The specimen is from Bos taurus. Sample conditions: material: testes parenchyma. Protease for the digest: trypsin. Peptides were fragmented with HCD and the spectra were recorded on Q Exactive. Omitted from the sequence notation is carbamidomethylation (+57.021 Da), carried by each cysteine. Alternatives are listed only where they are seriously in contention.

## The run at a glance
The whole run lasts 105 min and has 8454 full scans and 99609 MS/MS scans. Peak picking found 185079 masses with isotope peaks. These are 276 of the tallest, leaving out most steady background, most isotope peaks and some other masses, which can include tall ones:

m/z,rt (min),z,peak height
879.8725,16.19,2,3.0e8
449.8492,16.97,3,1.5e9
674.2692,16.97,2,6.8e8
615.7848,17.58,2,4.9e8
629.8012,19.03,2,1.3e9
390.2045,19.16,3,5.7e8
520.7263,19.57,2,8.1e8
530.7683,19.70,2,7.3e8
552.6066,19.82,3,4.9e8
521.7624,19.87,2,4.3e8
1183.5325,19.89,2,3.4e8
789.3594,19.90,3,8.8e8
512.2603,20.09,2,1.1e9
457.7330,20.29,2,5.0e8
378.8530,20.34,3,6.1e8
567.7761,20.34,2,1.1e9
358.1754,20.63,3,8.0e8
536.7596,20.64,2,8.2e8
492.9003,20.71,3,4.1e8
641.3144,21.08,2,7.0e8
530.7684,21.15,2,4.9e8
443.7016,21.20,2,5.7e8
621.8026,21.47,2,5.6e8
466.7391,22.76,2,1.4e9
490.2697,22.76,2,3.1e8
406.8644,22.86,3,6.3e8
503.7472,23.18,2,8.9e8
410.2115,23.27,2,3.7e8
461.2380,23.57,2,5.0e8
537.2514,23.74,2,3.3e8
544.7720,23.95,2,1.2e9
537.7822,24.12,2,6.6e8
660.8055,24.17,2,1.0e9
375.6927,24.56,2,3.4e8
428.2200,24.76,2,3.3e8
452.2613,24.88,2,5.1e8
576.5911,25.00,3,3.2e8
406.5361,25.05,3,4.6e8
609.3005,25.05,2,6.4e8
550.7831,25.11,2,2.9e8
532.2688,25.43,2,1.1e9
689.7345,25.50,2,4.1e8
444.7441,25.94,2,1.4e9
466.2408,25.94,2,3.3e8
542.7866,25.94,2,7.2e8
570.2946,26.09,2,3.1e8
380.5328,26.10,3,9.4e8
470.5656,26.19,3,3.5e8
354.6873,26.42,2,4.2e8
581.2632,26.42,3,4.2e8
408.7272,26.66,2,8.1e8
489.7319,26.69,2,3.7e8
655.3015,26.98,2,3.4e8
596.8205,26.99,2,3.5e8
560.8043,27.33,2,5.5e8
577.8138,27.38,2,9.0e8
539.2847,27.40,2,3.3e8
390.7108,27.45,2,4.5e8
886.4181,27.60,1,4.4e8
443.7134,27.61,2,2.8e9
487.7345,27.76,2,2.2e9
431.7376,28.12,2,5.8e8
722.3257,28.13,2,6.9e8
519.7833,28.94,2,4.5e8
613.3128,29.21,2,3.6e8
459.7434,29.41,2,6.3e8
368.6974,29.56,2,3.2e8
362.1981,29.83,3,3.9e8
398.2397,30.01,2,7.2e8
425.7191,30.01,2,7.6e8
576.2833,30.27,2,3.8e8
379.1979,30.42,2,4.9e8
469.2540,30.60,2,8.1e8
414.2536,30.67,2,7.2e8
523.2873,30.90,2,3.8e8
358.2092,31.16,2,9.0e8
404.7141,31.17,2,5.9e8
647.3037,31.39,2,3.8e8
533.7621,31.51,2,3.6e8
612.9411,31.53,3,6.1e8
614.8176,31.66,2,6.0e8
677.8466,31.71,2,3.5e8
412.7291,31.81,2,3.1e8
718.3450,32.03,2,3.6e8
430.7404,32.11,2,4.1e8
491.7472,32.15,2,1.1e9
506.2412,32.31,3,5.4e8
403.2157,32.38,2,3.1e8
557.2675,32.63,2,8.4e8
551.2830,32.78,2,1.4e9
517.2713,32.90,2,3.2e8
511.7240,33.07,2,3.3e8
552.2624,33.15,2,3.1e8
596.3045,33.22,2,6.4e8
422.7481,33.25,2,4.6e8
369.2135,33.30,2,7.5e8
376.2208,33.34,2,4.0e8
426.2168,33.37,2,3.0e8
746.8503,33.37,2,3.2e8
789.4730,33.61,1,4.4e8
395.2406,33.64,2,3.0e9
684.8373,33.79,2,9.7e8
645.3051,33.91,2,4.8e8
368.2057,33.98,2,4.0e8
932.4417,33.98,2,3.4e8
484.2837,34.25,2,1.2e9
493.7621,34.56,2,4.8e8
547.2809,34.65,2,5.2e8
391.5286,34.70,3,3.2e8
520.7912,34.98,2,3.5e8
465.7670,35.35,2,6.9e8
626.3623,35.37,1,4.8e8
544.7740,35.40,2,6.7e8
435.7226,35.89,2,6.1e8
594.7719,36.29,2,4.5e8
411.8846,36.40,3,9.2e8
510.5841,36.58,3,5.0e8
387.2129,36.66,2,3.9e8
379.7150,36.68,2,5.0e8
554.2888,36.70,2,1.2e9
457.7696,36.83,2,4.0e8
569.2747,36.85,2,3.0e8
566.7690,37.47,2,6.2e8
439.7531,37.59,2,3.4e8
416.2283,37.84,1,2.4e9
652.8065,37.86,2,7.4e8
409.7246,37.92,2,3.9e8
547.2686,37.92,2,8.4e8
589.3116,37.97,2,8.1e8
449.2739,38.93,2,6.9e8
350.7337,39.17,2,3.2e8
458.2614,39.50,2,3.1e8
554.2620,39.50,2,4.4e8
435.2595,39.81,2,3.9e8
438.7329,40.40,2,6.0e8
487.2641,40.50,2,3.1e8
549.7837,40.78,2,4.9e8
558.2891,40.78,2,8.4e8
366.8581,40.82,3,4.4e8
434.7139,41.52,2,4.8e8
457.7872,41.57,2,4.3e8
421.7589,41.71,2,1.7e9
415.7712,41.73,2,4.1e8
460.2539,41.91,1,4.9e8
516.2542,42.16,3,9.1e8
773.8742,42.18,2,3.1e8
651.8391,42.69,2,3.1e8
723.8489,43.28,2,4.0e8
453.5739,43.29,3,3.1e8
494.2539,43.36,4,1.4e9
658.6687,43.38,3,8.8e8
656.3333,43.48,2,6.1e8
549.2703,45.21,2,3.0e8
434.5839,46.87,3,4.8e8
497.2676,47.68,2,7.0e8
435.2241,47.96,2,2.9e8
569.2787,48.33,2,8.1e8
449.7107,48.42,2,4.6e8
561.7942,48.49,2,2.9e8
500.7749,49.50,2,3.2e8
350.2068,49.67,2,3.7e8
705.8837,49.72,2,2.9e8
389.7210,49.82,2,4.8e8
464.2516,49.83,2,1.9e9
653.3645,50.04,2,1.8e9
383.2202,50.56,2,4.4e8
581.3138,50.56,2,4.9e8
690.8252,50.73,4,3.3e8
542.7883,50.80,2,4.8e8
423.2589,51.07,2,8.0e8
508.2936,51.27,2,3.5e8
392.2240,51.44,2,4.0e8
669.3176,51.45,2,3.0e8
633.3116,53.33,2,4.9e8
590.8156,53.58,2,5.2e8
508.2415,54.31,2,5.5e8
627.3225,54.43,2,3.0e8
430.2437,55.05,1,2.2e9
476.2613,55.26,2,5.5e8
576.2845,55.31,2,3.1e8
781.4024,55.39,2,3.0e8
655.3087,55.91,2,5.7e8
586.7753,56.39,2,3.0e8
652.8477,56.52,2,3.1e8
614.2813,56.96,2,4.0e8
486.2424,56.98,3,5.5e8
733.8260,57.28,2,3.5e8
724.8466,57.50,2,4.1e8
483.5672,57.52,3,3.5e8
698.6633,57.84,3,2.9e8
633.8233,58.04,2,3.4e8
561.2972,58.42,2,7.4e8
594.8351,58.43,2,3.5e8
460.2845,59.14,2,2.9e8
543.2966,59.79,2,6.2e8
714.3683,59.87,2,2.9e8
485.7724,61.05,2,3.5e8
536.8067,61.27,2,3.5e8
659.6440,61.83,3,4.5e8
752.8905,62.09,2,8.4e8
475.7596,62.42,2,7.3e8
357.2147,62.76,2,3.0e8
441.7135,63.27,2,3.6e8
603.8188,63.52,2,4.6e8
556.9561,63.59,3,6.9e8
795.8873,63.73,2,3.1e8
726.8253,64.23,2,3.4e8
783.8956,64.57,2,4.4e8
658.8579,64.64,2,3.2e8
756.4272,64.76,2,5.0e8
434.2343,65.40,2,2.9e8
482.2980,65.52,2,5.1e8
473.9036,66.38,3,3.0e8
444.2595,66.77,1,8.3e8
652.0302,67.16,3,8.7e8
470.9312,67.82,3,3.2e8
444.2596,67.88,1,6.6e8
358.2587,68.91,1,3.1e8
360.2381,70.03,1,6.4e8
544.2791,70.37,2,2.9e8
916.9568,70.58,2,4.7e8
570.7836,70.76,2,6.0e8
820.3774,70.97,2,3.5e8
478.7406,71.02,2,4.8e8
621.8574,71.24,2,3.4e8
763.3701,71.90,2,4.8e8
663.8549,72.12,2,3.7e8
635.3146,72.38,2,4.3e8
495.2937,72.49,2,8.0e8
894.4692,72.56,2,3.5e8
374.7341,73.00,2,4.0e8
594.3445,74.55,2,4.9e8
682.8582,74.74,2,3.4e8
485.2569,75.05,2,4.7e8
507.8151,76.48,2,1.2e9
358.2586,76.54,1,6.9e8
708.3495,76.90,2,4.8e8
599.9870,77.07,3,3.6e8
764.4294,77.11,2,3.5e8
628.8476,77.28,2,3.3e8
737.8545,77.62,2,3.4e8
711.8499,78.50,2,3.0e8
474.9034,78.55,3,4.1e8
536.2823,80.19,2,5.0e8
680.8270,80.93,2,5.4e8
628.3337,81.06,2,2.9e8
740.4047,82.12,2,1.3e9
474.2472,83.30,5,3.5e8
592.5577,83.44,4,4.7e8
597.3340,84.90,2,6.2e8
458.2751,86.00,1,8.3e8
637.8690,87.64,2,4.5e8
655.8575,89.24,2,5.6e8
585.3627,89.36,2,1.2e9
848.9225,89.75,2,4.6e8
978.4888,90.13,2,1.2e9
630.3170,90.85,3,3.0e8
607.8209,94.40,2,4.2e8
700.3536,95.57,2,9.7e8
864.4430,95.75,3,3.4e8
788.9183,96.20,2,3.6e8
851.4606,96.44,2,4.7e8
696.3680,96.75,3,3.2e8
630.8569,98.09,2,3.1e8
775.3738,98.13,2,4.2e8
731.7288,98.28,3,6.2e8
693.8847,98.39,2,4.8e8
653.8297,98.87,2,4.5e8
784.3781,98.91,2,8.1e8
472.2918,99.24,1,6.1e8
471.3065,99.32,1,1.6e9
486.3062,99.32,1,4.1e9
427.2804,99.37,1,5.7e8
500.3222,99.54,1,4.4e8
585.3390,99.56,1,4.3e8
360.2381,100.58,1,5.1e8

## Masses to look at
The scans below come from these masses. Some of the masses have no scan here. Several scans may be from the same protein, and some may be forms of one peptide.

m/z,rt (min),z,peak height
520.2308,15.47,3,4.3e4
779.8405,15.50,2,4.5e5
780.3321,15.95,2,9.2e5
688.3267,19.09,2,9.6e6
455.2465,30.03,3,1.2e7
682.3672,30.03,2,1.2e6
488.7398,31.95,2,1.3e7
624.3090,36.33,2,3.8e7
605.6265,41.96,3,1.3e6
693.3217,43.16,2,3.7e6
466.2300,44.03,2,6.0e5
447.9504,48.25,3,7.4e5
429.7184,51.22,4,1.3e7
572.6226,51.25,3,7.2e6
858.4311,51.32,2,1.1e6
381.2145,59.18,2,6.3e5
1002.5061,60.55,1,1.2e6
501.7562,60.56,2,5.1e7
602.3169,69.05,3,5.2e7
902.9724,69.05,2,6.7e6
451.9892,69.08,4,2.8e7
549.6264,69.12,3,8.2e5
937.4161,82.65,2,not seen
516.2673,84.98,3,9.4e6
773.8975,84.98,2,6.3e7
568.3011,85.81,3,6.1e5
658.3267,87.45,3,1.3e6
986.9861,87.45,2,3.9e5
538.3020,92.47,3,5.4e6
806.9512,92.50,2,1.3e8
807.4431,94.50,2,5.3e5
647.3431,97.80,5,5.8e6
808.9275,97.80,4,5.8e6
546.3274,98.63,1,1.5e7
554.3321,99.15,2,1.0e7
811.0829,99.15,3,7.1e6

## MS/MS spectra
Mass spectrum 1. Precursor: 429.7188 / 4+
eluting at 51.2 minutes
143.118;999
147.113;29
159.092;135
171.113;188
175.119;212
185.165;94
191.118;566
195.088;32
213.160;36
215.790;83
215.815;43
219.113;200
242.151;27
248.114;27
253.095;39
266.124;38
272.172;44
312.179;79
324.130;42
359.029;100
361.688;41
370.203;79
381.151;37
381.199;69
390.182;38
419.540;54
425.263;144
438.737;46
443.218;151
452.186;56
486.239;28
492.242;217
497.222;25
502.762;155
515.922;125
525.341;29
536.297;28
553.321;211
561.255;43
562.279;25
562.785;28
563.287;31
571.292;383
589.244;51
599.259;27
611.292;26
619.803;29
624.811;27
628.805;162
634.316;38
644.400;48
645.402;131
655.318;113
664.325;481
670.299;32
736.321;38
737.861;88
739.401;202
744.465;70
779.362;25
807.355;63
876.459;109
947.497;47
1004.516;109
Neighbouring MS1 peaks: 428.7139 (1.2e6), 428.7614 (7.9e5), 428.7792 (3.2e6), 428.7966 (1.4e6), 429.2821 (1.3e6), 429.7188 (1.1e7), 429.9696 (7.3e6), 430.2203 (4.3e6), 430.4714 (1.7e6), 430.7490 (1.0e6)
Peak identities: [(175.119, "y1"), (312.179, "y2"), (425.263, "y3"), (553.321, "y4"), (739.401, "y5"), (370.203, "y5^2"), (876.459, "y6"), (438.737, "y6^2"), (947.497, "y7"), (1004.516, "y8"), (502.762, "y8^2"), (571.292, "y9^2"), (381.199, "y9^3"), (628.805, "y10^2"), (419.540, "y10^3"), (664.325, "y11^2"), (443.218, "y11^3"), (737.861, "y12^2"), (492.242, "y12^3"), (515.922, "y13^3"), (171.113, "b2"), (242.151, "b3"), (536.297, "y4-17"), (361.688, "y5-17^2"), (562.785, "y9-17^2"), (619.803, "y10-18^2"), (655.318, "y11-18^2"), (143.118, "a2"), (191.118, "int(AF-28)"), (195.088, "int(HG)"), (219.113, "int(AF)"), (253.095, "int(DH)"), (266.124, "int(HGA)"), (324.130, "int(ADH)"), (381.151, "int(ADHG)"), (159.092, "Imm-W"), (563.287, "y9-17^2+i")]
Suggested sequence: GIAFADHGAHWQLHR, near certain
Protein: Steroid 17-alpha-hydroxylase/17,20 lyase (CYP17A1, P05185)

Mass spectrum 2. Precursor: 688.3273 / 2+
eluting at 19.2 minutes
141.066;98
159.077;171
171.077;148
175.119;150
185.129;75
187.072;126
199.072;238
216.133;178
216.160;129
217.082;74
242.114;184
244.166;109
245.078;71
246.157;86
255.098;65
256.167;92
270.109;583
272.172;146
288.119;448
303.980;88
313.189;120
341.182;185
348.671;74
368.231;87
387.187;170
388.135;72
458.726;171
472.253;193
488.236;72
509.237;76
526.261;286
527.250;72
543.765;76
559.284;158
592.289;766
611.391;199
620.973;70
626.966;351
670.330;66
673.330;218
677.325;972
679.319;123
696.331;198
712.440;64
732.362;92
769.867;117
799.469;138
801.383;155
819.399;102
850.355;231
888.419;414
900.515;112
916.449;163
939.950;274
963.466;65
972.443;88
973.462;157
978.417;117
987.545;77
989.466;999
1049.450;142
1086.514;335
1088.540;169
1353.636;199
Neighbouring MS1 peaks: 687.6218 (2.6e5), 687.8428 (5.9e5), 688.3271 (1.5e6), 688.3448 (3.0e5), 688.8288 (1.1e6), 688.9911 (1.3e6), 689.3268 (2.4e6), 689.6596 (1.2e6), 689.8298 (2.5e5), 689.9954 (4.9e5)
Peak identities: [(175.119, "y1"), (246.157, "y2"), (472.253, "y4"), (559.284, "y5"), (673.330, "y6"), (801.383, "y7"), (888.419, "y8"), (989.466, "y9"), (1088.540, "y10"), (217.082, "b2"), (288.119, "b3"), (387.187, "b4"), (488.236, "b5"), (972.443, "y9-17"), (199.072, "b2-18"), (270.109, "b3-18"), (679.319, "p-18^2")]
Suggested sequence: DTAVTSQNSPEAR, near certain
Protein: Transcription elongation factor A protein 1 (TCEA1, Q29RL9)

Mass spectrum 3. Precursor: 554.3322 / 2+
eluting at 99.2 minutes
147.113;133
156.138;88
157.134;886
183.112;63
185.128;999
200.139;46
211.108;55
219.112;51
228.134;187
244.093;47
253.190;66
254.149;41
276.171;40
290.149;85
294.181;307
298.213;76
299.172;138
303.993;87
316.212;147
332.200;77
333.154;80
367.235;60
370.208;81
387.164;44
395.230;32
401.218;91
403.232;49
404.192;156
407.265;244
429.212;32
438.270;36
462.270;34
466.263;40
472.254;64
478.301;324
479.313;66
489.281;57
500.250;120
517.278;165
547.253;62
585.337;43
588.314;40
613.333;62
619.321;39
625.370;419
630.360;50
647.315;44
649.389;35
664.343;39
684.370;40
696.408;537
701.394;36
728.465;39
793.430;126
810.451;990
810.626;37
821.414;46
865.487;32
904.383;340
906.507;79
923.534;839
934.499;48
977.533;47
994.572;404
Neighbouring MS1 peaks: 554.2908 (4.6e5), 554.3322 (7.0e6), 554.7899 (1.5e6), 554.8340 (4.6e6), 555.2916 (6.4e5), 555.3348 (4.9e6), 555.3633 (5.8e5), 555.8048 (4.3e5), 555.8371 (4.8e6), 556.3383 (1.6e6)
Peak identities: [(147.113, "y1"), (294.181, "y2"), (407.265, "y3"), (478.301, "y4"), (625.370, "y5"), (696.408, "y6"), (810.451, "y7"), (923.534, "y8"), (462.270, "y8^2"), (994.572, "y9"), (185.128, "b2"), (298.213, "b3"), (630.360, "b6"), (701.394, "b7"), (276.171, "y2-18"), (793.430, "y7-17"), (906.507, "y8-17"), (489.281, "y9-17^2"), (395.230, "b4-17"), (466.263, "b5-17"), (613.333, "b6-17"), (684.370, "b7-17"), (157.134, "a2"), (200.139, "int(LN-28)"), (219.112, "int(AF)"), (228.134, "int(LN)"), (290.149, "int(AFA)"), (299.172, "int(ALN)"), (333.154, "int(NAF)"), (370.208, "int(ALNA)"), (403.232, "int(AFAL)"), (404.192, "int(NAFA)")]
Suggested sequence: LALNAFALFK, near certain
Protein: Steroid 17-alpha-hydroxylase/17,20 lyase (CYP17A1, P05185)

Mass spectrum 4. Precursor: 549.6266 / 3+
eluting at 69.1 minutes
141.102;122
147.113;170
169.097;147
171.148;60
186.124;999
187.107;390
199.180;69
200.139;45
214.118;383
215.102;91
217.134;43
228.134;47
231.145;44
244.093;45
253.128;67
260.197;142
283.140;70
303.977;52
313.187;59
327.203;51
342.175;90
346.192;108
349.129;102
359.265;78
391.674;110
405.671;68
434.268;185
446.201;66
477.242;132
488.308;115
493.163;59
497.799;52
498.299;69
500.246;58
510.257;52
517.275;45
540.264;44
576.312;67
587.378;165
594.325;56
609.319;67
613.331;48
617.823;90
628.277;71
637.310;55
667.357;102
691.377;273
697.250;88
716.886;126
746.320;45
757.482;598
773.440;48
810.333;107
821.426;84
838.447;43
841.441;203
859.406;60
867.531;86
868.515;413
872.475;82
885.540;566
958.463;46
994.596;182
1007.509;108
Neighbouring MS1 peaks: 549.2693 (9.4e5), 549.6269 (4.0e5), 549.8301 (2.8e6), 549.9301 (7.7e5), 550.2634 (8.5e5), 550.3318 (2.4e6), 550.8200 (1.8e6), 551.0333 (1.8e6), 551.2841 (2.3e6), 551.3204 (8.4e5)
Peak identities: [(147.113, "y1"), (500.246, "y4"), (637.310, "y5"), (821.426, "y7"), (1007.509, "y8"), (617.823, "y10^2"), (667.357, "y11^2"), (716.886, "y12^2"), (215.102, "b2"), (510.257, "b5-17"), (187.107, "a2")]
Suggested sequence: DVVVNLWALHHSEK, very likely
Protein: Steroid 17-alpha-hydroxylase/17,20 lyase (CYP17A1, P05185)

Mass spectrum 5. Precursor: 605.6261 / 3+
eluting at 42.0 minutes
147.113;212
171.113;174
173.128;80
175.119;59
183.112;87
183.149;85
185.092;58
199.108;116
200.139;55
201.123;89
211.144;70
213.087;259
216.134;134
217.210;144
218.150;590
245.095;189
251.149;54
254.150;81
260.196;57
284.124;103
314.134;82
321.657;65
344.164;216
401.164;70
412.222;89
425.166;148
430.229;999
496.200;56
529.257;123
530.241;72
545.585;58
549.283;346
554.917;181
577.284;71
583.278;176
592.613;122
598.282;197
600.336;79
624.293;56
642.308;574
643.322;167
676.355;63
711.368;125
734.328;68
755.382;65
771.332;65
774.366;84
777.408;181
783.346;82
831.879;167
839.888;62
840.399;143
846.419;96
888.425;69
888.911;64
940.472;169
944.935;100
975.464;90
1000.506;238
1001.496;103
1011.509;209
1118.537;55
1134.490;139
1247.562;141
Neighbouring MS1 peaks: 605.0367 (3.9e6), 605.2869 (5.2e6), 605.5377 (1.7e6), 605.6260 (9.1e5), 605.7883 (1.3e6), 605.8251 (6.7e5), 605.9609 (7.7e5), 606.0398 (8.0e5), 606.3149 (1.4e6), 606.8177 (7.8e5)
Peak identities: [(147.113, "y1"), (260.196, "y2"), (846.419, "y7"), (975.464, "y8"), (598.282, "b5"), (711.368, "b6"), (840.399, "b7")]
Suggested sequence: KPENELEEDDQEVLK, very likely
Protein: Origin recognition complex subunit 2 (ORC2, A6QNM3)

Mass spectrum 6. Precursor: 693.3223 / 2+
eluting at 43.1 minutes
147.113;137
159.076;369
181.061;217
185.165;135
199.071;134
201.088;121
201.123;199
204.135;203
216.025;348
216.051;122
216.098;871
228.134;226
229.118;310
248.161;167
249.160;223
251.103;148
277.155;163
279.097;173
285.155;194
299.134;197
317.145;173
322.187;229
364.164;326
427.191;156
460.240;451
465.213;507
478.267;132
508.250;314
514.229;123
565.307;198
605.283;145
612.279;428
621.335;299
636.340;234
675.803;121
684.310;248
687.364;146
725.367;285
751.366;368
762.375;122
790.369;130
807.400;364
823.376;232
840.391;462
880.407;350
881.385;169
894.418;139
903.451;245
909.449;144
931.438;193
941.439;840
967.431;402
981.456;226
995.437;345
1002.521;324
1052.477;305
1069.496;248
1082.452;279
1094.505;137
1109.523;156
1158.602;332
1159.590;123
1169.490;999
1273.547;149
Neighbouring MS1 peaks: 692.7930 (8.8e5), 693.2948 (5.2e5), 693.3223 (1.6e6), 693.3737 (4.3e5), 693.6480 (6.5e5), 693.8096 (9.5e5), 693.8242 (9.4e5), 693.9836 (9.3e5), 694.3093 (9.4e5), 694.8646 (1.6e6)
Peak identities: [(147.113, "y1"), (204.135, "y2"), (364.164, "y3"), (465.213, "y4"), (612.279, "y5"), (725.367, "y6"), (840.391, "y7"), (941.439, "y8"), (1069.496, "y9"), (159.076, "b2"), (216.098, "b3"), (317.145, "b4"), (1052.477, "y9-17"), (605.283, "y11-18^2"), (299.134, "b4-18"), (427.191, "b5-18"), (684.310, "p-18^2")]
Suggested sequence: TGGTQTDLFTCGK, near certain
Protein: Transcription elongation factor A protein 1 (TCEA1, Q29RL9) (or a close relative)
Looks chimeric with: SQSDCGELGEFR/2 at m/z 692.79, with y2 322.187, y4 508.250, y5 621.335, y7 807.400, y8 967.431, y9 1082.452, y10 1169.490

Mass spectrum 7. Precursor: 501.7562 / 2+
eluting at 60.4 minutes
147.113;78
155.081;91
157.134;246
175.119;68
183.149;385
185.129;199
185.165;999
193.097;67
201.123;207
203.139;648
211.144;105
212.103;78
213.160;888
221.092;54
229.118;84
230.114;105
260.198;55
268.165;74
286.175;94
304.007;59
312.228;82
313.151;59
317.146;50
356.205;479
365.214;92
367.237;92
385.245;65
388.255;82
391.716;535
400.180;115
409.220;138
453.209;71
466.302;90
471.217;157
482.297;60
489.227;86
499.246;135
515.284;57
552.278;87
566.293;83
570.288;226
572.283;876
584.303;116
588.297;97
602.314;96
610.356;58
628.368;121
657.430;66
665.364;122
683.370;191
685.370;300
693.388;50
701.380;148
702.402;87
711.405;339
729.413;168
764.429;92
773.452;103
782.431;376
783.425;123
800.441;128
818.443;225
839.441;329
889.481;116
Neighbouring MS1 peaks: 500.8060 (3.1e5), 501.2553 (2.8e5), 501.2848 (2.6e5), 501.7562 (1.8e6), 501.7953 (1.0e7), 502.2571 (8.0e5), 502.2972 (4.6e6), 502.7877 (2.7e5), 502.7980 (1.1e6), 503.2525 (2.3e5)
Peak identities: [(175.119, "y1"), (409.220, "y3"), (572.283, "y4"), (685.370, "y5"), (782.431, "y6"), (391.716, "y6^2"), (839.441, "y7"), (221.092, "b2"), (193.097, "a2"), (268.165, "int(GPI)")]
Suggested sequence: YGPIYSFR, near certain
Protein: Steroid 17-alpha-hydroxylase/17,20 lyase (CYP17A1, P05185)

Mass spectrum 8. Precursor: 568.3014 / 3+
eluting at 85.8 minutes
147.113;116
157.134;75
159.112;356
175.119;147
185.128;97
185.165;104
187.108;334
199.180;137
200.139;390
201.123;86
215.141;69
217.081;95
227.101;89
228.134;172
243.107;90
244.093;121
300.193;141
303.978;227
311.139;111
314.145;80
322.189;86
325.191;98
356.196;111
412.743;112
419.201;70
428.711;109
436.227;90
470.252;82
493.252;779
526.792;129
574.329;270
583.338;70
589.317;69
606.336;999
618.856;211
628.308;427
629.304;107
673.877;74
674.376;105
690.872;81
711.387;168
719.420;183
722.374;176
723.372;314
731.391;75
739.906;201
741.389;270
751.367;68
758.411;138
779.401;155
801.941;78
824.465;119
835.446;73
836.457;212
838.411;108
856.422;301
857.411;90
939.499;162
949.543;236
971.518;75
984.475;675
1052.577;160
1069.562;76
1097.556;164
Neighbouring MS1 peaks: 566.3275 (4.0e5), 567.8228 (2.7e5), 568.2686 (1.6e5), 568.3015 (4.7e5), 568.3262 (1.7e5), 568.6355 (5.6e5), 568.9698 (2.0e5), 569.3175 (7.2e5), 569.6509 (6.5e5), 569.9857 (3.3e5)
Peak identities: [(175.119, "y1"), (436.227, "y3"), (493.252, "y4"), (606.336, "y5"), (719.420, "y6"), (628.308, "b5"), (741.389, "b6"), (856.422, "b7"), (428.711, "b7^2"), (984.475, "b8"), (1097.556, "b9"), (419.201, "y3-17"), (723.372, "b6-18"), (838.411, "b7-18"), (1069.562, "a9"), (244.093, "int(QD)")]
Suggested sequence: RIQDDIDQIIGFNR, near certain
Protein: Steroid 17-alpha-hydroxylase/17,20 lyase (CYP17A1, P05185)

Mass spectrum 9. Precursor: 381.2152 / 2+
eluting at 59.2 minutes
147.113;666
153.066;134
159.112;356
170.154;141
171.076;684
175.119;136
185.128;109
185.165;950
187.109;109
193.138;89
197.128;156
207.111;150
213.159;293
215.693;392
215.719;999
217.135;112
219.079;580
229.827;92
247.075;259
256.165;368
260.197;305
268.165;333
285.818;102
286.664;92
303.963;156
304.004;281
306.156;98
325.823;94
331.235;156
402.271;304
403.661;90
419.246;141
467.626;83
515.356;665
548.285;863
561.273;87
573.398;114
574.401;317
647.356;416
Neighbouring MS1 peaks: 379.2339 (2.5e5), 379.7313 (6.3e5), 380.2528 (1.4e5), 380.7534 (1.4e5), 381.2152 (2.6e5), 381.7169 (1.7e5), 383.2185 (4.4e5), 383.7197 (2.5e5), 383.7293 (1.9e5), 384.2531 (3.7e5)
Peak identities: [(147.113, "y1"), (260.197, "y2"), (331.235, "y3"), (402.271, "y4"), (515.356, "y5"), (247.075, "b2"), (219.079, "a2"), (256.165, "int(LAA)")]
Suggested sequence: DMLAALK, near certain
Protein: FERM domain containing 4A (FRMD4A, E1BHJ3)

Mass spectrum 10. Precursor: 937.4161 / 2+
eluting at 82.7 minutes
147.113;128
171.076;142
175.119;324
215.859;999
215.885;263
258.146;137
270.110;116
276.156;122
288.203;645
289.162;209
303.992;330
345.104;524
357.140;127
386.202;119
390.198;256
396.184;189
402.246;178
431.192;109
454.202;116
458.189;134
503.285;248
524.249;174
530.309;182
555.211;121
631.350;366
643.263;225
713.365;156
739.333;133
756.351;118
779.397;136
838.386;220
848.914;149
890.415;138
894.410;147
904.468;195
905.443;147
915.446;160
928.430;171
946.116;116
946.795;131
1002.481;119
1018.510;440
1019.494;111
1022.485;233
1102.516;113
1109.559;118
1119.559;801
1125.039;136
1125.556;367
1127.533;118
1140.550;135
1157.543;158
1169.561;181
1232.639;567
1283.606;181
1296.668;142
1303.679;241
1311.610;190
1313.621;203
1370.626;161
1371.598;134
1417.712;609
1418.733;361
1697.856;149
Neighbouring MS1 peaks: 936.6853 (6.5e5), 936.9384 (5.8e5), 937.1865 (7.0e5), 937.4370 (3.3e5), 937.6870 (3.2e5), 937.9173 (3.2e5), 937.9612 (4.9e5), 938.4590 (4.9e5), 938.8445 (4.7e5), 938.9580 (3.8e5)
Peak identities: [(147.113, "y1"), (276.156, "y2"), (390.198, "y3"), (503.285, "y4"), (779.397, "y6"), (1022.485, "y8"), (1169.561, "y9"), (1283.606, "y10"), (1370.626, "y11"), (357.140, "b4"), (258.146, "y2-18"), (890.415, "y7-17")]
Suggested sequence: SPGDFSNFDQEFLNEK, very likely
Protein: Protein kinase C delta type (PRKCD, A0A3Q1MRR6)

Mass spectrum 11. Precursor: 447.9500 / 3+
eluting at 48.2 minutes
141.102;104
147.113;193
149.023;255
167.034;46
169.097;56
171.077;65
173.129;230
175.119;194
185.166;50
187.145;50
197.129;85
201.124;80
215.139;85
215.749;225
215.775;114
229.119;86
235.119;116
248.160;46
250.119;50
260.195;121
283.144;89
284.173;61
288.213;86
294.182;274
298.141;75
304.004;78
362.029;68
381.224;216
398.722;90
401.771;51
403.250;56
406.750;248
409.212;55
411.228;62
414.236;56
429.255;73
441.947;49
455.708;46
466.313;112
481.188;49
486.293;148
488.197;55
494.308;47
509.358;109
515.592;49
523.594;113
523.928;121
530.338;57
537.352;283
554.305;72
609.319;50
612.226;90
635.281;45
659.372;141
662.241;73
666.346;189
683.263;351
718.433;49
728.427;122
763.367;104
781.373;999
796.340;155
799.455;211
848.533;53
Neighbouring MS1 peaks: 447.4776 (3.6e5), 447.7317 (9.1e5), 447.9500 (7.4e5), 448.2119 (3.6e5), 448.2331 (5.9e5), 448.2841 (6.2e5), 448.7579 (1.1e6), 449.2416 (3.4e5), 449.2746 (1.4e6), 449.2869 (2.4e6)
Peak identities: [(147.113, "y1"), (284.173, "y2"), (381.224, "y3"), (494.308, "y4"), (403.250, "y7^2"), (466.313, "b4"), (537.352, "b5"), (848.533, "b8"), (175.119, "b3-18^2"), (509.358, "a5"), (441.947, "p-18^3")]
Suggested sequence: IRPVAPTLIPHK, near certain
Protein: Steroid 17-alpha-hydroxylase/17,20 lyase (CYP17A1, P05185)

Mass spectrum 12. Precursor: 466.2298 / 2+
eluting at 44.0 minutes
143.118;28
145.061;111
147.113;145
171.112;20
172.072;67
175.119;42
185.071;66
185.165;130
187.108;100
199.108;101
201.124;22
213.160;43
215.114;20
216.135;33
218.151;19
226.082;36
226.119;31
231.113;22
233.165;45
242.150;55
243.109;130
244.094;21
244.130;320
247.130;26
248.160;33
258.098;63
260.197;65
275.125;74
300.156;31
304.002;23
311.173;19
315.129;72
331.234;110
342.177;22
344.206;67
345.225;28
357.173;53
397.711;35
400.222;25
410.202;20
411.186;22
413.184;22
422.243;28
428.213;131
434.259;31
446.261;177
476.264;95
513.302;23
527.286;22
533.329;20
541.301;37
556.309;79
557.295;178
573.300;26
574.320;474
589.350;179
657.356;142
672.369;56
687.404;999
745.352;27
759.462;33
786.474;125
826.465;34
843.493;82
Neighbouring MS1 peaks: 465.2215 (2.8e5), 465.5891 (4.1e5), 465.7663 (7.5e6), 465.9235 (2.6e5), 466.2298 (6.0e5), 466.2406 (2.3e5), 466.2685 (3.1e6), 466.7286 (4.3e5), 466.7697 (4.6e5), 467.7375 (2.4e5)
Peak identities: no assignments
Suggested sequence: unknown

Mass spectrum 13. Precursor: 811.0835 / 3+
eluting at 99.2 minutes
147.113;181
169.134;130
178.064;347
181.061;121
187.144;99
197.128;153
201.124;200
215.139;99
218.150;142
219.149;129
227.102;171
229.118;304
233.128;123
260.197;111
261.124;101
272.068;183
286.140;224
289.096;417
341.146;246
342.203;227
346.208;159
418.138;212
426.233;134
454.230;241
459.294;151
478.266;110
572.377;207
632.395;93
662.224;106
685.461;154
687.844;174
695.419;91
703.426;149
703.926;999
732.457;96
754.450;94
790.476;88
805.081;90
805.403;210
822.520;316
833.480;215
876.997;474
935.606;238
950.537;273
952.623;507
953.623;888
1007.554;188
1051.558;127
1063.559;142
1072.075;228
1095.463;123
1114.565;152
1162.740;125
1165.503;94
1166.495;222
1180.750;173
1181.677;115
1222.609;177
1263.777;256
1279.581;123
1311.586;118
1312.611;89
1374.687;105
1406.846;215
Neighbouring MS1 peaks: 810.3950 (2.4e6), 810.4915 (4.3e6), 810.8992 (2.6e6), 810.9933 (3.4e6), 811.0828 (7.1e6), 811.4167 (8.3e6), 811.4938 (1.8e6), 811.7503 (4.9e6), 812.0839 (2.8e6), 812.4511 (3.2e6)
Peak identities: [(147.113, "y1"), (218.150, "y2"), (346.208, "y3"), (459.294, "y4"), (572.377, "y5"), (685.461, "y6"), (822.520, "y7"), (935.606, "y8"), (1162.740, "y10"), (1263.777, "y11"), (632.395, "y11^2"), (732.457, "y13^2"), (833.480, "y15^2"), (876.997, "y16^2"), (950.537, "y17^2"), (1007.554, "y18^2"), (1072.075, "y19^2"), (289.096, "b2"), (418.138, "b3"), (201.124, "y2-17"), (1063.559, "y19-17^2"), (272.068, "b2-17"), (662.224, "b5-17"), (805.081, "p-18^3"), (805.403, "p-17^3")]
Suggested sequence: CQENFSSDSITNLLHILIQAK, near certain
Protein: Steroid 17-alpha-hydroxylase/17,20 lyase (CYP17A1, P05185)

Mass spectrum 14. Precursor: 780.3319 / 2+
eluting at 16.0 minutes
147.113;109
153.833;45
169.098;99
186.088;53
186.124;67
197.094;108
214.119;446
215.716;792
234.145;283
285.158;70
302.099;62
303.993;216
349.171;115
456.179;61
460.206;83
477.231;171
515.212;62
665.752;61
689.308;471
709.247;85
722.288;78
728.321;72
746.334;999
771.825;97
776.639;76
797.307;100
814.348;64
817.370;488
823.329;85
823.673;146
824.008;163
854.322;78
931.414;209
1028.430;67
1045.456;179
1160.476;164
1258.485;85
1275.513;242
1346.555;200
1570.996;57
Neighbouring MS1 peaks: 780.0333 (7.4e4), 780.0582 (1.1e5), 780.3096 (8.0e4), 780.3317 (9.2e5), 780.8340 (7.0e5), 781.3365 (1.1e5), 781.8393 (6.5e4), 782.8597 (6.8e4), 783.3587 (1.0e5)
Peak identities: [(147.113, "y1"), (234.145, "y2"), (349.171, "y3"), (477.231, "y4"), (689.308, "y6"), (746.334, "y7"), (817.370, "y8"), (931.414, "y9"), (1045.456, "y10"), (1160.476, "y11"), (1275.513, "y12"), (1346.555, "y13"), (214.119, "b2"), (285.158, "b3"), (515.212, "b5"), (460.206, "y4-17"), (728.321, "y7-18"), (1028.430, "y10-17"), (1258.485, "y12-17"), (722.288, "y14-17^2"), (197.094, "b2-17"), (797.307, "b8-17"), (854.322, "b9-17"), (186.124, "a2"), (771.825, "p-17^2"), (186.088, "int(NA)"), (302.099, "int(ADN(+0.98))")]
Suggested sequence: VNADN(+0.98)NNAGPDQDSK, near certain
Protein: Steroid 17-alpha-hydroxylase/17,20 lyase (CYP17A1, P05185)

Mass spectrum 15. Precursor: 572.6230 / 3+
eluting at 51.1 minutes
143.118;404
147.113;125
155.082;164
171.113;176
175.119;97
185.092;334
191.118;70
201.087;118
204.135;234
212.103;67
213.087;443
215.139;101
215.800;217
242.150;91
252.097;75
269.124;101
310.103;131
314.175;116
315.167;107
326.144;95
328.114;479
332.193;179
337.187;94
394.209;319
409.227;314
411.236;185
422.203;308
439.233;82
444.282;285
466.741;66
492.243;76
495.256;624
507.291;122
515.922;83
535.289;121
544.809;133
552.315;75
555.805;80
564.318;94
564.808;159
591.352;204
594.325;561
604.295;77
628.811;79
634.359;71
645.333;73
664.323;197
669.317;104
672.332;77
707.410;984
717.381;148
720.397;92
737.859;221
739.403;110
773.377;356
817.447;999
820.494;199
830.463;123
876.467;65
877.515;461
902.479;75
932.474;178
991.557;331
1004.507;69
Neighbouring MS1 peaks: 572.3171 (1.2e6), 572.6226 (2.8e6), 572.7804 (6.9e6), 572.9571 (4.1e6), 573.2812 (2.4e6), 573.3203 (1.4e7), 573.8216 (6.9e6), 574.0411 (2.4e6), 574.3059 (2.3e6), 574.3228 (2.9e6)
Same neutral mass as scan 1, at another charge and at about the same time. The peaks in common include that scan's y5, y6, y8, y10^2, y11^2, y12^2, y12^3 and y13^3.
Peak identities: [(175.119, "y1"), (739.403, "y5"), (876.467, "y6"), (1004.507, "y8"), (628.811, "y10^2"), (664.323, "y11^2"), (737.859, "y12^2"), (492.243, "y12^3"), (773.377, "y13^2"), (515.922, "y13^3"), (171.113, "b2"), (242.150, "b3"), (143.118, "a2")]
Suggested sequence: GIAFADHGAHWQLHR, very likely
Protein: Steroid 17-alpha-hydroxylase/17,20 lyase (CYP17A1, P05185)
Looks chimeric with: GPNGLLVYQGK/2 at m/z 573.32, with y1 147.113, b2 155.082, y2 204.135, b3 269.124, b4 326.144, y3 332.193, b5 439.233, y4 495.256, b6 552.315, y5 594.325, y6 707.410, y7 820.494, y8 877.515, y9 991.557

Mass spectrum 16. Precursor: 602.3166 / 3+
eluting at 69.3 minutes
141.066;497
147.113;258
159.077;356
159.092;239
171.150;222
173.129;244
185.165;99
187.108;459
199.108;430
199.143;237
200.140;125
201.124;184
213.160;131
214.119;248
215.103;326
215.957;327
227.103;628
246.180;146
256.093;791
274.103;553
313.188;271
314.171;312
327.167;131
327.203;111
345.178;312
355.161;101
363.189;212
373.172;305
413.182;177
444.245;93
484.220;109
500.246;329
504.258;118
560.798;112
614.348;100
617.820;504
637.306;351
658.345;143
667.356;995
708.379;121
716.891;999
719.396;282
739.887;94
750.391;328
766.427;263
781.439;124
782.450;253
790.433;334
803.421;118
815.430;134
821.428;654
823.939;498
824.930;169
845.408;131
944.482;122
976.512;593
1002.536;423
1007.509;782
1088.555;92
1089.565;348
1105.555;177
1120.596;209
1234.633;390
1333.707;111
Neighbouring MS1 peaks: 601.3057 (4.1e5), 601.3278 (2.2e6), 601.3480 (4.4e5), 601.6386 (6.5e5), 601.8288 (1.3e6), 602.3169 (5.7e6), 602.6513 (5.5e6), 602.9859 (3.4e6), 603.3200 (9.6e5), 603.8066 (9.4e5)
Relative to scan 4, this peptide measures about 158.07 Da heavier. Shared peaks include that scan's y1, y4, y5, y7, y8, y10^2, y11^2 and y12^2. Moved by the same mass: scan 4's b2 to 373.172 (b4 here).
Peak identities: [(147.113, "y1"), (363.189, "y3"), (500.246, "y4"), (637.306, "y5"), (750.391, "y6"), (821.428, "y7"), (1007.509, "y8"), (504.258, "y8^2"), (1120.596, "y9"), (560.798, "y9^2"), (1234.633, "y10"), (617.820, "y10^2"), (1333.707, "y11"), (667.356, "y11^2"), (716.891, "y12^2"), (766.427, "y13^2"), (823.939, "y14^2"), (159.077, "b2"), (274.103, "b3"), (373.172, "b4"), (345.178, "y3-18"), (803.421, "y7-18"), (658.345, "y11-18^2"), (708.379, "y12-17^2"), (815.430, "y14-17^2"), (141.066, "b2-18"), (256.093, "b3-18"), (355.161, "b4-18"), (171.150, "int(VV-28)"), (187.108, "int(DV-28)"), (199.143, "int(VV)"), (214.119, "int(VN)"), (215.103, "int(DV)"), (313.188, "int(VVN)"), (314.171, "int(DVV)"), (327.203, "int(VNL)"), (159.092, "Imm-W")]
Suggested sequence: GTDVVVNLWALHHSEK, near certain
Protein: Steroid 17-alpha-hydroxylase/17,20 lyase (CYP17A1, P05185)

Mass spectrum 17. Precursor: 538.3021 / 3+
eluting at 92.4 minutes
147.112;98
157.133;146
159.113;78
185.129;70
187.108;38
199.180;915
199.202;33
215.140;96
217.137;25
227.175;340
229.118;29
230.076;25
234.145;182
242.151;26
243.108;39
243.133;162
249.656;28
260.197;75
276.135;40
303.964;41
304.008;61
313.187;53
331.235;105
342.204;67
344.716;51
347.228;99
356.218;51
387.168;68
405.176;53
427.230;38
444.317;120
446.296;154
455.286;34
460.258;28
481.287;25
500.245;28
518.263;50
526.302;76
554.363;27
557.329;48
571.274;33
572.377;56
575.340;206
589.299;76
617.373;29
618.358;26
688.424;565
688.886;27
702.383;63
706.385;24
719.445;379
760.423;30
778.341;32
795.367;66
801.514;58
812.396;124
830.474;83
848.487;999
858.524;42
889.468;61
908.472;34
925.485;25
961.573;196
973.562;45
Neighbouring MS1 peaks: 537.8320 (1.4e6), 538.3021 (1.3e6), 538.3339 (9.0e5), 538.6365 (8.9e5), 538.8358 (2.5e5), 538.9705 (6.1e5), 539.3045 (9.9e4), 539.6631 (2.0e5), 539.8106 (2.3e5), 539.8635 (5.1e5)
Peak identities: [(147.112, "y1"), (234.145, "y2"), (347.228, "y3"), (446.296, "y4"), (575.340, "y5"), (688.424, "y6"), (344.716, "y6^2"), (801.514, "y7"), (858.524, "y8"), (973.562, "y9"), (185.129, "b2"), (313.187, "b3"), (427.230, "b4"), (526.302, "b5"), (812.396, "b8"), (925.485, "b9"), (215.140, "y4-17^2"), (557.329, "y5-18"), (795.367, "b8-17"), (157.133, "a2"), (342.204, "int(LEV)"), (455.286, "int(ILEV)")]
Suggested sequence: AIQNVNDGILEVLSK, near certain
Protein: Steroid 17-alpha-hydroxylase/17,20 lyase (CYP17A1, P05185)
Looks chimeric with: LLEFQLALK/2 at m/z 537.83, with b2 227.175, y2 260.197, y3 331.235, b3 356.218, y4 444.317, y5 572.377, y6 719.445, y7 848.487, y8 961.573

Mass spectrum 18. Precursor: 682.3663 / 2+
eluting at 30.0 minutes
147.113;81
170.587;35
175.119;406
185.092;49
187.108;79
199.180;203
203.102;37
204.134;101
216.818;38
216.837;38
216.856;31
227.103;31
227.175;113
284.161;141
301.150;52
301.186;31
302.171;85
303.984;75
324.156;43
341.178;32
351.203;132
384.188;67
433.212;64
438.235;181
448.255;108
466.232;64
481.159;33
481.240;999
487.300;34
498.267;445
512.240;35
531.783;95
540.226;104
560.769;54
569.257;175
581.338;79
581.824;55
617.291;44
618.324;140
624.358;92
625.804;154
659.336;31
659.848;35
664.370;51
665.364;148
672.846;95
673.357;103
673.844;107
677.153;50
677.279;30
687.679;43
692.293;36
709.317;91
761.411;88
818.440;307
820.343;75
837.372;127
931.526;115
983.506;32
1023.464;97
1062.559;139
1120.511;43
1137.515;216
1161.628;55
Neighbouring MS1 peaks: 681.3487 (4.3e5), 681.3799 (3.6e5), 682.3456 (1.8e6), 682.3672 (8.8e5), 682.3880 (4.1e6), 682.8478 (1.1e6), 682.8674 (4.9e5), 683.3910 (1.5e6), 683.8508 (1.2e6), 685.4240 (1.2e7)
Peak identities: [(175.119, "y1"), (487.300, "y4"), (624.358, "y5"), (761.411, "y6"), (818.440, "y7"), (931.526, "y8"), (1062.559, "y9"), (531.783, "y9^2"), (1161.628, "y10"), (203.102, "b2"), (302.171, "b3"), (433.212, "b4"), (185.092, "b2-18"), (284.161, "b3-18"), (673.357, "p-18^2"), (673.844, "p-17^2")]
Suggested sequence: TTVMIGHHQLAR, near certain
Protein: Steroid 17-alpha-hydroxylase/17,20 lyase (CYP17A1, P05185)

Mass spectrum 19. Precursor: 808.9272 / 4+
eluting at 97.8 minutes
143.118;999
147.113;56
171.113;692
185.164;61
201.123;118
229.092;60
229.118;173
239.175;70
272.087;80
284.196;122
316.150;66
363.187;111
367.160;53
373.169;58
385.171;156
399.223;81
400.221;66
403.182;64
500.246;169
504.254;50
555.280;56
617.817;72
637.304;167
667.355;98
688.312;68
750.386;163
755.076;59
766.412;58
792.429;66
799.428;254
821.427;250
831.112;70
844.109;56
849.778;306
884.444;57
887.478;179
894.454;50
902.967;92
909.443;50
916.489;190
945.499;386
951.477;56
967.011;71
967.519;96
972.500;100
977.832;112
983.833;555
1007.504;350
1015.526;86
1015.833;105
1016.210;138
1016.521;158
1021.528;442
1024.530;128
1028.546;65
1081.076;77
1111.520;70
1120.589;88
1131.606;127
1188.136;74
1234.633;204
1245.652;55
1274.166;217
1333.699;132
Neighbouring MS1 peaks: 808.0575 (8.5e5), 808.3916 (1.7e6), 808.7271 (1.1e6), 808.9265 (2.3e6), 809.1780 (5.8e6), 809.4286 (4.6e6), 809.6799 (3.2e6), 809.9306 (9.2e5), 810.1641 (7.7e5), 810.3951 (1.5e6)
Against scan 16, this peptide measures about 1427.75 Da heavier. Shared peaks include that scan's y8, y8^2, y9, y10, y10^2, y11, y11^2 and y13^2.
Peak identities: [(147.113, "y1"), (363.187, "y3"), (500.246, "y4"), (637.304, "y5"), (750.386, "y6"), (821.427, "y7"), (1007.504, "y8"), (504.254, "y8^2"), (1120.589, "y9"), (1234.633, "y10"), (617.817, "y10^2"), (1333.699, "y11"), (667.355, "y11^2"), (766.412, "y13^2"), (902.967, "y16^2"), (967.011, "y17^2"), (1024.530, "y18^2"), (1081.076, "y19^2"), (1131.606, "y20^2"), (1188.136, "y21^2"), (792.429, "y21^3"), (1245.652, "y22^2"), (1274.166, "y23^2"), (849.778, "y23^3"), (887.478, "y24^3"), (916.489, "y25^3"), (945.499, "y26^3"), (983.833, "y27^3"), (1021.528, "y28^3"), (171.113, "b2"), (284.196, "b3"), (399.223, "b4"), (894.454, "y16-17^2"), (1015.526, "y18-18^2"), (555.280, "b6-18"), (143.118, "a2"), (201.123, "int(SI)"), (229.118, "int(ID)"), (316.150, "int(IDS)"), (373.169, "int(SIGD)"), (403.182, "int(IDSS)"), (967.519, "y17^2+i")]
Suggested sequence: AVIDSSIGDLTIDKGTDVVVNLWALHHSEK, near certain
Protein: Steroid 17-alpha-hydroxylase/17,20 lyase (CYP17A1, P05185)

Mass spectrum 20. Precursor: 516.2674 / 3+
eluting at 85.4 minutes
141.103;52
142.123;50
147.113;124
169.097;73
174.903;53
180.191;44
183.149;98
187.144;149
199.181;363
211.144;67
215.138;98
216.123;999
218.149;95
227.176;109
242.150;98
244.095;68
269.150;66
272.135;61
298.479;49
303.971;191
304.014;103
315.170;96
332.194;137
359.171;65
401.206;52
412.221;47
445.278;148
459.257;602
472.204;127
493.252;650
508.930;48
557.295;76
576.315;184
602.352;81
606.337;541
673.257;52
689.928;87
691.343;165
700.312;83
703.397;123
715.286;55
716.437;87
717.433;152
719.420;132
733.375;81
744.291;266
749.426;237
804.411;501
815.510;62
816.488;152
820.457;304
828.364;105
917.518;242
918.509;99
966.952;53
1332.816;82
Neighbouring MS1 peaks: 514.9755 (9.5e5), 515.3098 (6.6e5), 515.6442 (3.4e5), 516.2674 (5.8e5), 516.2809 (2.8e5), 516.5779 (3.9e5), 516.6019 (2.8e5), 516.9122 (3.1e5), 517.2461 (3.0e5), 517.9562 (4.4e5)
Compared with scan 8, the neutral mass is about 156.10 Da lighter. Recurring here: that scan's y4, y5 and y6. Shifted by that mass: scan 8's b5 to 472.204 (b4 here), b7 to 700.312 (b6 here).
Peak identities: [(493.252, "y4"), (606.337, "y5"), (719.420, "y6"), (242.150, "b2"), (472.204, "b4"), (700.312, "b6"), (272.135, "y2-17")]
Suggested sequence: IQDDIDQIIGFNR, near certain
Protein: Steroid 17-alpha-hydroxylase/17,20 lyase (CYP17A1, P05185)

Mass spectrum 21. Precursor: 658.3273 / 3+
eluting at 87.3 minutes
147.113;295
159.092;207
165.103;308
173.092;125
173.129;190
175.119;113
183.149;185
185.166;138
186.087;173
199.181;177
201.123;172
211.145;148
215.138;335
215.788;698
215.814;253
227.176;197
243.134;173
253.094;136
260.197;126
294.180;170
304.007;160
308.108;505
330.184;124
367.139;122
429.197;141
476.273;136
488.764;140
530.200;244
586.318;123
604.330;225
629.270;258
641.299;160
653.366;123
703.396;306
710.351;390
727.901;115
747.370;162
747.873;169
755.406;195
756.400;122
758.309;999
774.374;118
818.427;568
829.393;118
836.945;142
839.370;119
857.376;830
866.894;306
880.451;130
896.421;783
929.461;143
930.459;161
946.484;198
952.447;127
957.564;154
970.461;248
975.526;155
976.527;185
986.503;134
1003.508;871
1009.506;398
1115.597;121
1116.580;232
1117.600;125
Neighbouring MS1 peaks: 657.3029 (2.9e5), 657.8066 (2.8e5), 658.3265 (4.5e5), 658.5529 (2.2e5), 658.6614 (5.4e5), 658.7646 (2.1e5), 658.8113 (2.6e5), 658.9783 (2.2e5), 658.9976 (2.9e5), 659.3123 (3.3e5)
Peak identities: [(147.113, "y1"), (260.197, "y2"), (476.273, "y4"), (604.330, "y5"), (703.396, "y6"), (818.427, "y7"), (946.484, "y8"), (1003.508, "y9"), (1116.580, "y10"), (929.461, "y16^2"), (253.094, "b2"), (367.139, "b3"), (530.200, "b4"), (629.270, "b5"), (758.309, "b6"), (857.376, "b7"), (429.197, "b7^2"), (970.461, "b8"), (586.318, "y5-18"), (839.370, "b7-18"), (952.447, "b8-18"), (173.129, "int(SL-28)"), (186.087, "int(GQ)"), (201.123, "int(SL)")]
Suggested sequence: DHNYVEVLGQDVQESLK, near certain
Protein: Origin recognition complex subunit 2 (ORC2, A6QNM3)

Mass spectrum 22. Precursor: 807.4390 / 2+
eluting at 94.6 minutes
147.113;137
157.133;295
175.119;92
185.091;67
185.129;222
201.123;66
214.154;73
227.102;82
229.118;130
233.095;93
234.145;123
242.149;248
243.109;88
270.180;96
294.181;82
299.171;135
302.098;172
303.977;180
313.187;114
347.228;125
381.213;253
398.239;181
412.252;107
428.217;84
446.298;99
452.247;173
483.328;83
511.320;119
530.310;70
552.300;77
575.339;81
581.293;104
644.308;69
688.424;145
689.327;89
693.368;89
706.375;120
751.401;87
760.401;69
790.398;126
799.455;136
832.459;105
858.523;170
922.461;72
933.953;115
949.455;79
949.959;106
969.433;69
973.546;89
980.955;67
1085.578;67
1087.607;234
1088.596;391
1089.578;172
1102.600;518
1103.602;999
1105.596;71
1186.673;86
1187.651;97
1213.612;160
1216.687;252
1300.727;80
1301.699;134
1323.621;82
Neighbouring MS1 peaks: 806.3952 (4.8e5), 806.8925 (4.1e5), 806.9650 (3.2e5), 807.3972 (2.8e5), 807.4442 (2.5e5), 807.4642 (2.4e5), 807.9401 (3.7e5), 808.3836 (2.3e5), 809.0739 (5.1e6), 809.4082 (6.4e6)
Against scan 17, this peptide measures about 0.98 Da heavier. Shared peaks include scan 17's y1, y2, y3, y4, y5, y6, y8 and y9. Moved by the same mass: that scan's b4 to 428.217.
Peak identities: [(147.113, "y1"), (234.145, "y2"), (347.228, "y3"), (446.298, "y4"), (575.339, "y5"), (688.424, "y6"), (858.523, "y8"), (973.546, "y9"), (1087.607, "y10"), (1186.673, "y11"), (1301.699, "y12"), (185.129, "b2"), (313.187, "b3"), (428.217, "b4"), (706.375, "y13-18^2"), (157.133, "a2")]
Suggested sequence: AIQN(+0.98)VNDGILEVLSK, very likely; AIQNVN(+0.98)DGILEVLSK, long shot
Localization is not certain.
Protein: Steroid 17-alpha-hydroxylase/17,20 lyase (CYP17A1, P05185)

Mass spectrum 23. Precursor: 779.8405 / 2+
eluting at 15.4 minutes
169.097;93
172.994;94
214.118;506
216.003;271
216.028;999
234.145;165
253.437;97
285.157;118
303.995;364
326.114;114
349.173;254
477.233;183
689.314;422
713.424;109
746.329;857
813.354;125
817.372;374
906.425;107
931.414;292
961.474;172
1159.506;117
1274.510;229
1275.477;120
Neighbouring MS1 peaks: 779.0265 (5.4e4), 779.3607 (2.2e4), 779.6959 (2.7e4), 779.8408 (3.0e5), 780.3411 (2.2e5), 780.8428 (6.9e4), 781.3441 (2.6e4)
Compared with scan 14, this peptide measures about 0.98 Da lighter. Shared peaks include that scan's b3, y2, y3, y4, y6, y7, y8 and y9. Shifted by that mass: scan 14's y11 to 1159.506, y12 to 1274.510.
Peak identities: [(234.145, "y2"), (349.173, "y3"), (477.233, "y4"), (689.314, "y6"), (746.329, "y7"), (817.372, "y8"), (931.414, "y9"), (1159.506, "y11"), (1274.510, "y12"), (214.118, "b2"), (285.157, "b3"), (813.354, "b8")]
Suggested sequence: VNADNNNAGPDQDSK, near certain
Protein: Steroid 17-alpha-hydroxylase/17,20 lyase (CYP17A1, P05185)

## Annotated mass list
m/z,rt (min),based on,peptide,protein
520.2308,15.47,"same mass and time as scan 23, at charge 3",VNADNNNAGPDQDSK,CYP17A1
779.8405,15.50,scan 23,VNADNNNAGPDQDSK,CYP17A1
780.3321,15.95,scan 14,VNADN(+0.98)NNAGPDQDSK,CYP17A1
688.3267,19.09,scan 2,DTAVTSQNSPEAR,TCEA1
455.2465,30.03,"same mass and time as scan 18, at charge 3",TTVMIGHHQLAR,CYP17A1
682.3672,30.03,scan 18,TTVMIGHHQLAR,CYP17A1
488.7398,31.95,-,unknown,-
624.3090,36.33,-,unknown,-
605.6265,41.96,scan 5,KPENELEEDDQEVLK,ORC2
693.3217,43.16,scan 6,TGGTQTDLFTCGK,TCEA1 (or a close relative)
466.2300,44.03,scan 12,unknown,-
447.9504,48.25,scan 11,IRPVAPTLIPHK,CYP17A1
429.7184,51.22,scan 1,GIAFADHGAHWQLHR,CYP17A1
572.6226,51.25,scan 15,GIAFADHGAHWQLHR,CYP17A1
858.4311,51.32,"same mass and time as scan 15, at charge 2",GIAFADHGAHWQLHR,CYP17A1
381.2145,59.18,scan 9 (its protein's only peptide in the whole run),DMLAALK,FRMD4A (rests on one peptide)
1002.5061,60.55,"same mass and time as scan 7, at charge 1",YGPIYSFR,CYP17A1
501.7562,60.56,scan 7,YGPIYSFR,CYP17A1
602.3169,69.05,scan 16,GTDVVVNLWALHHSEK,CYP17A1
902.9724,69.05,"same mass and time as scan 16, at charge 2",GTDVVVNLWALHHSEK,CYP17A1
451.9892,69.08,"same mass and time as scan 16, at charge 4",GTDVVVNLWALHHSEK,CYP17A1
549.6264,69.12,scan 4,DVVVNLWALHHSEK,CYP17A1
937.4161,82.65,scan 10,SPGDFSNFDQEFLNEK,PRKCD
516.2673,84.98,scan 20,IQDDIDQIIGFNR,CYP17A1
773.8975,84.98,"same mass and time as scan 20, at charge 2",IQDDIDQIIGFNR,CYP17A1
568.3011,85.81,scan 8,RIQDDIDQIIGFNR,CYP17A1
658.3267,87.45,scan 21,DHNYVEVLGQDVQESLK,ORC2
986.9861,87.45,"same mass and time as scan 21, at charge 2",DHNYVEVLGQDVQESLK,ORC2
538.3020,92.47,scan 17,AIQNVNDGILEVLSK,CYP17A1
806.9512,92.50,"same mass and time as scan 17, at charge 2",AIQNVNDGILEVLSK,CYP17A1
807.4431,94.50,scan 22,AIQN(+0.98)VNDGILEVLSK (site uncertain),CYP17A1
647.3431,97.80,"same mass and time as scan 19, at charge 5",AVIDSSIGDLTIDKGTDVVVNLWALHHSEK,CYP17A1
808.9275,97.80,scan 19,AVIDSSIGDLTIDKGTDVVVNLWALHHSEK,CYP17A1
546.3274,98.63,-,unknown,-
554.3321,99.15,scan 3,LALNAFALFK,CYP17A1
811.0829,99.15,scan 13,CQENFSSDSITNLLHILIQAK,CYP17A1

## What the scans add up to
- Scans 1, 3, 4, 7, 8, 11, 13, 14, 15, 16, 17, 18, 19, 20, 22 and 23: 13 peptides of Steroid 17-alpha-hydroxylase/17,20 lyase (CYP17A1, P05185). These scans cover residues 60-67, 72-83, 111-125, 127-136, 197-211, 250-285, 327-340 and 363-404 of its 509 residues.
- Scans 2 and 6: 2 peptides of Transcription elongation factor A protein 1 (TCEA1, Q29RL9). These scans cover residues 92-104 and 253-265 of its 301 residues. 1 of the peptides could also come from a close relative.
- Scans 5 and 21: 2 peptides of Origin recognition complex subunit 2 (ORC2, A6QNM3). These scans cover residues 53-84 of its 577 residues.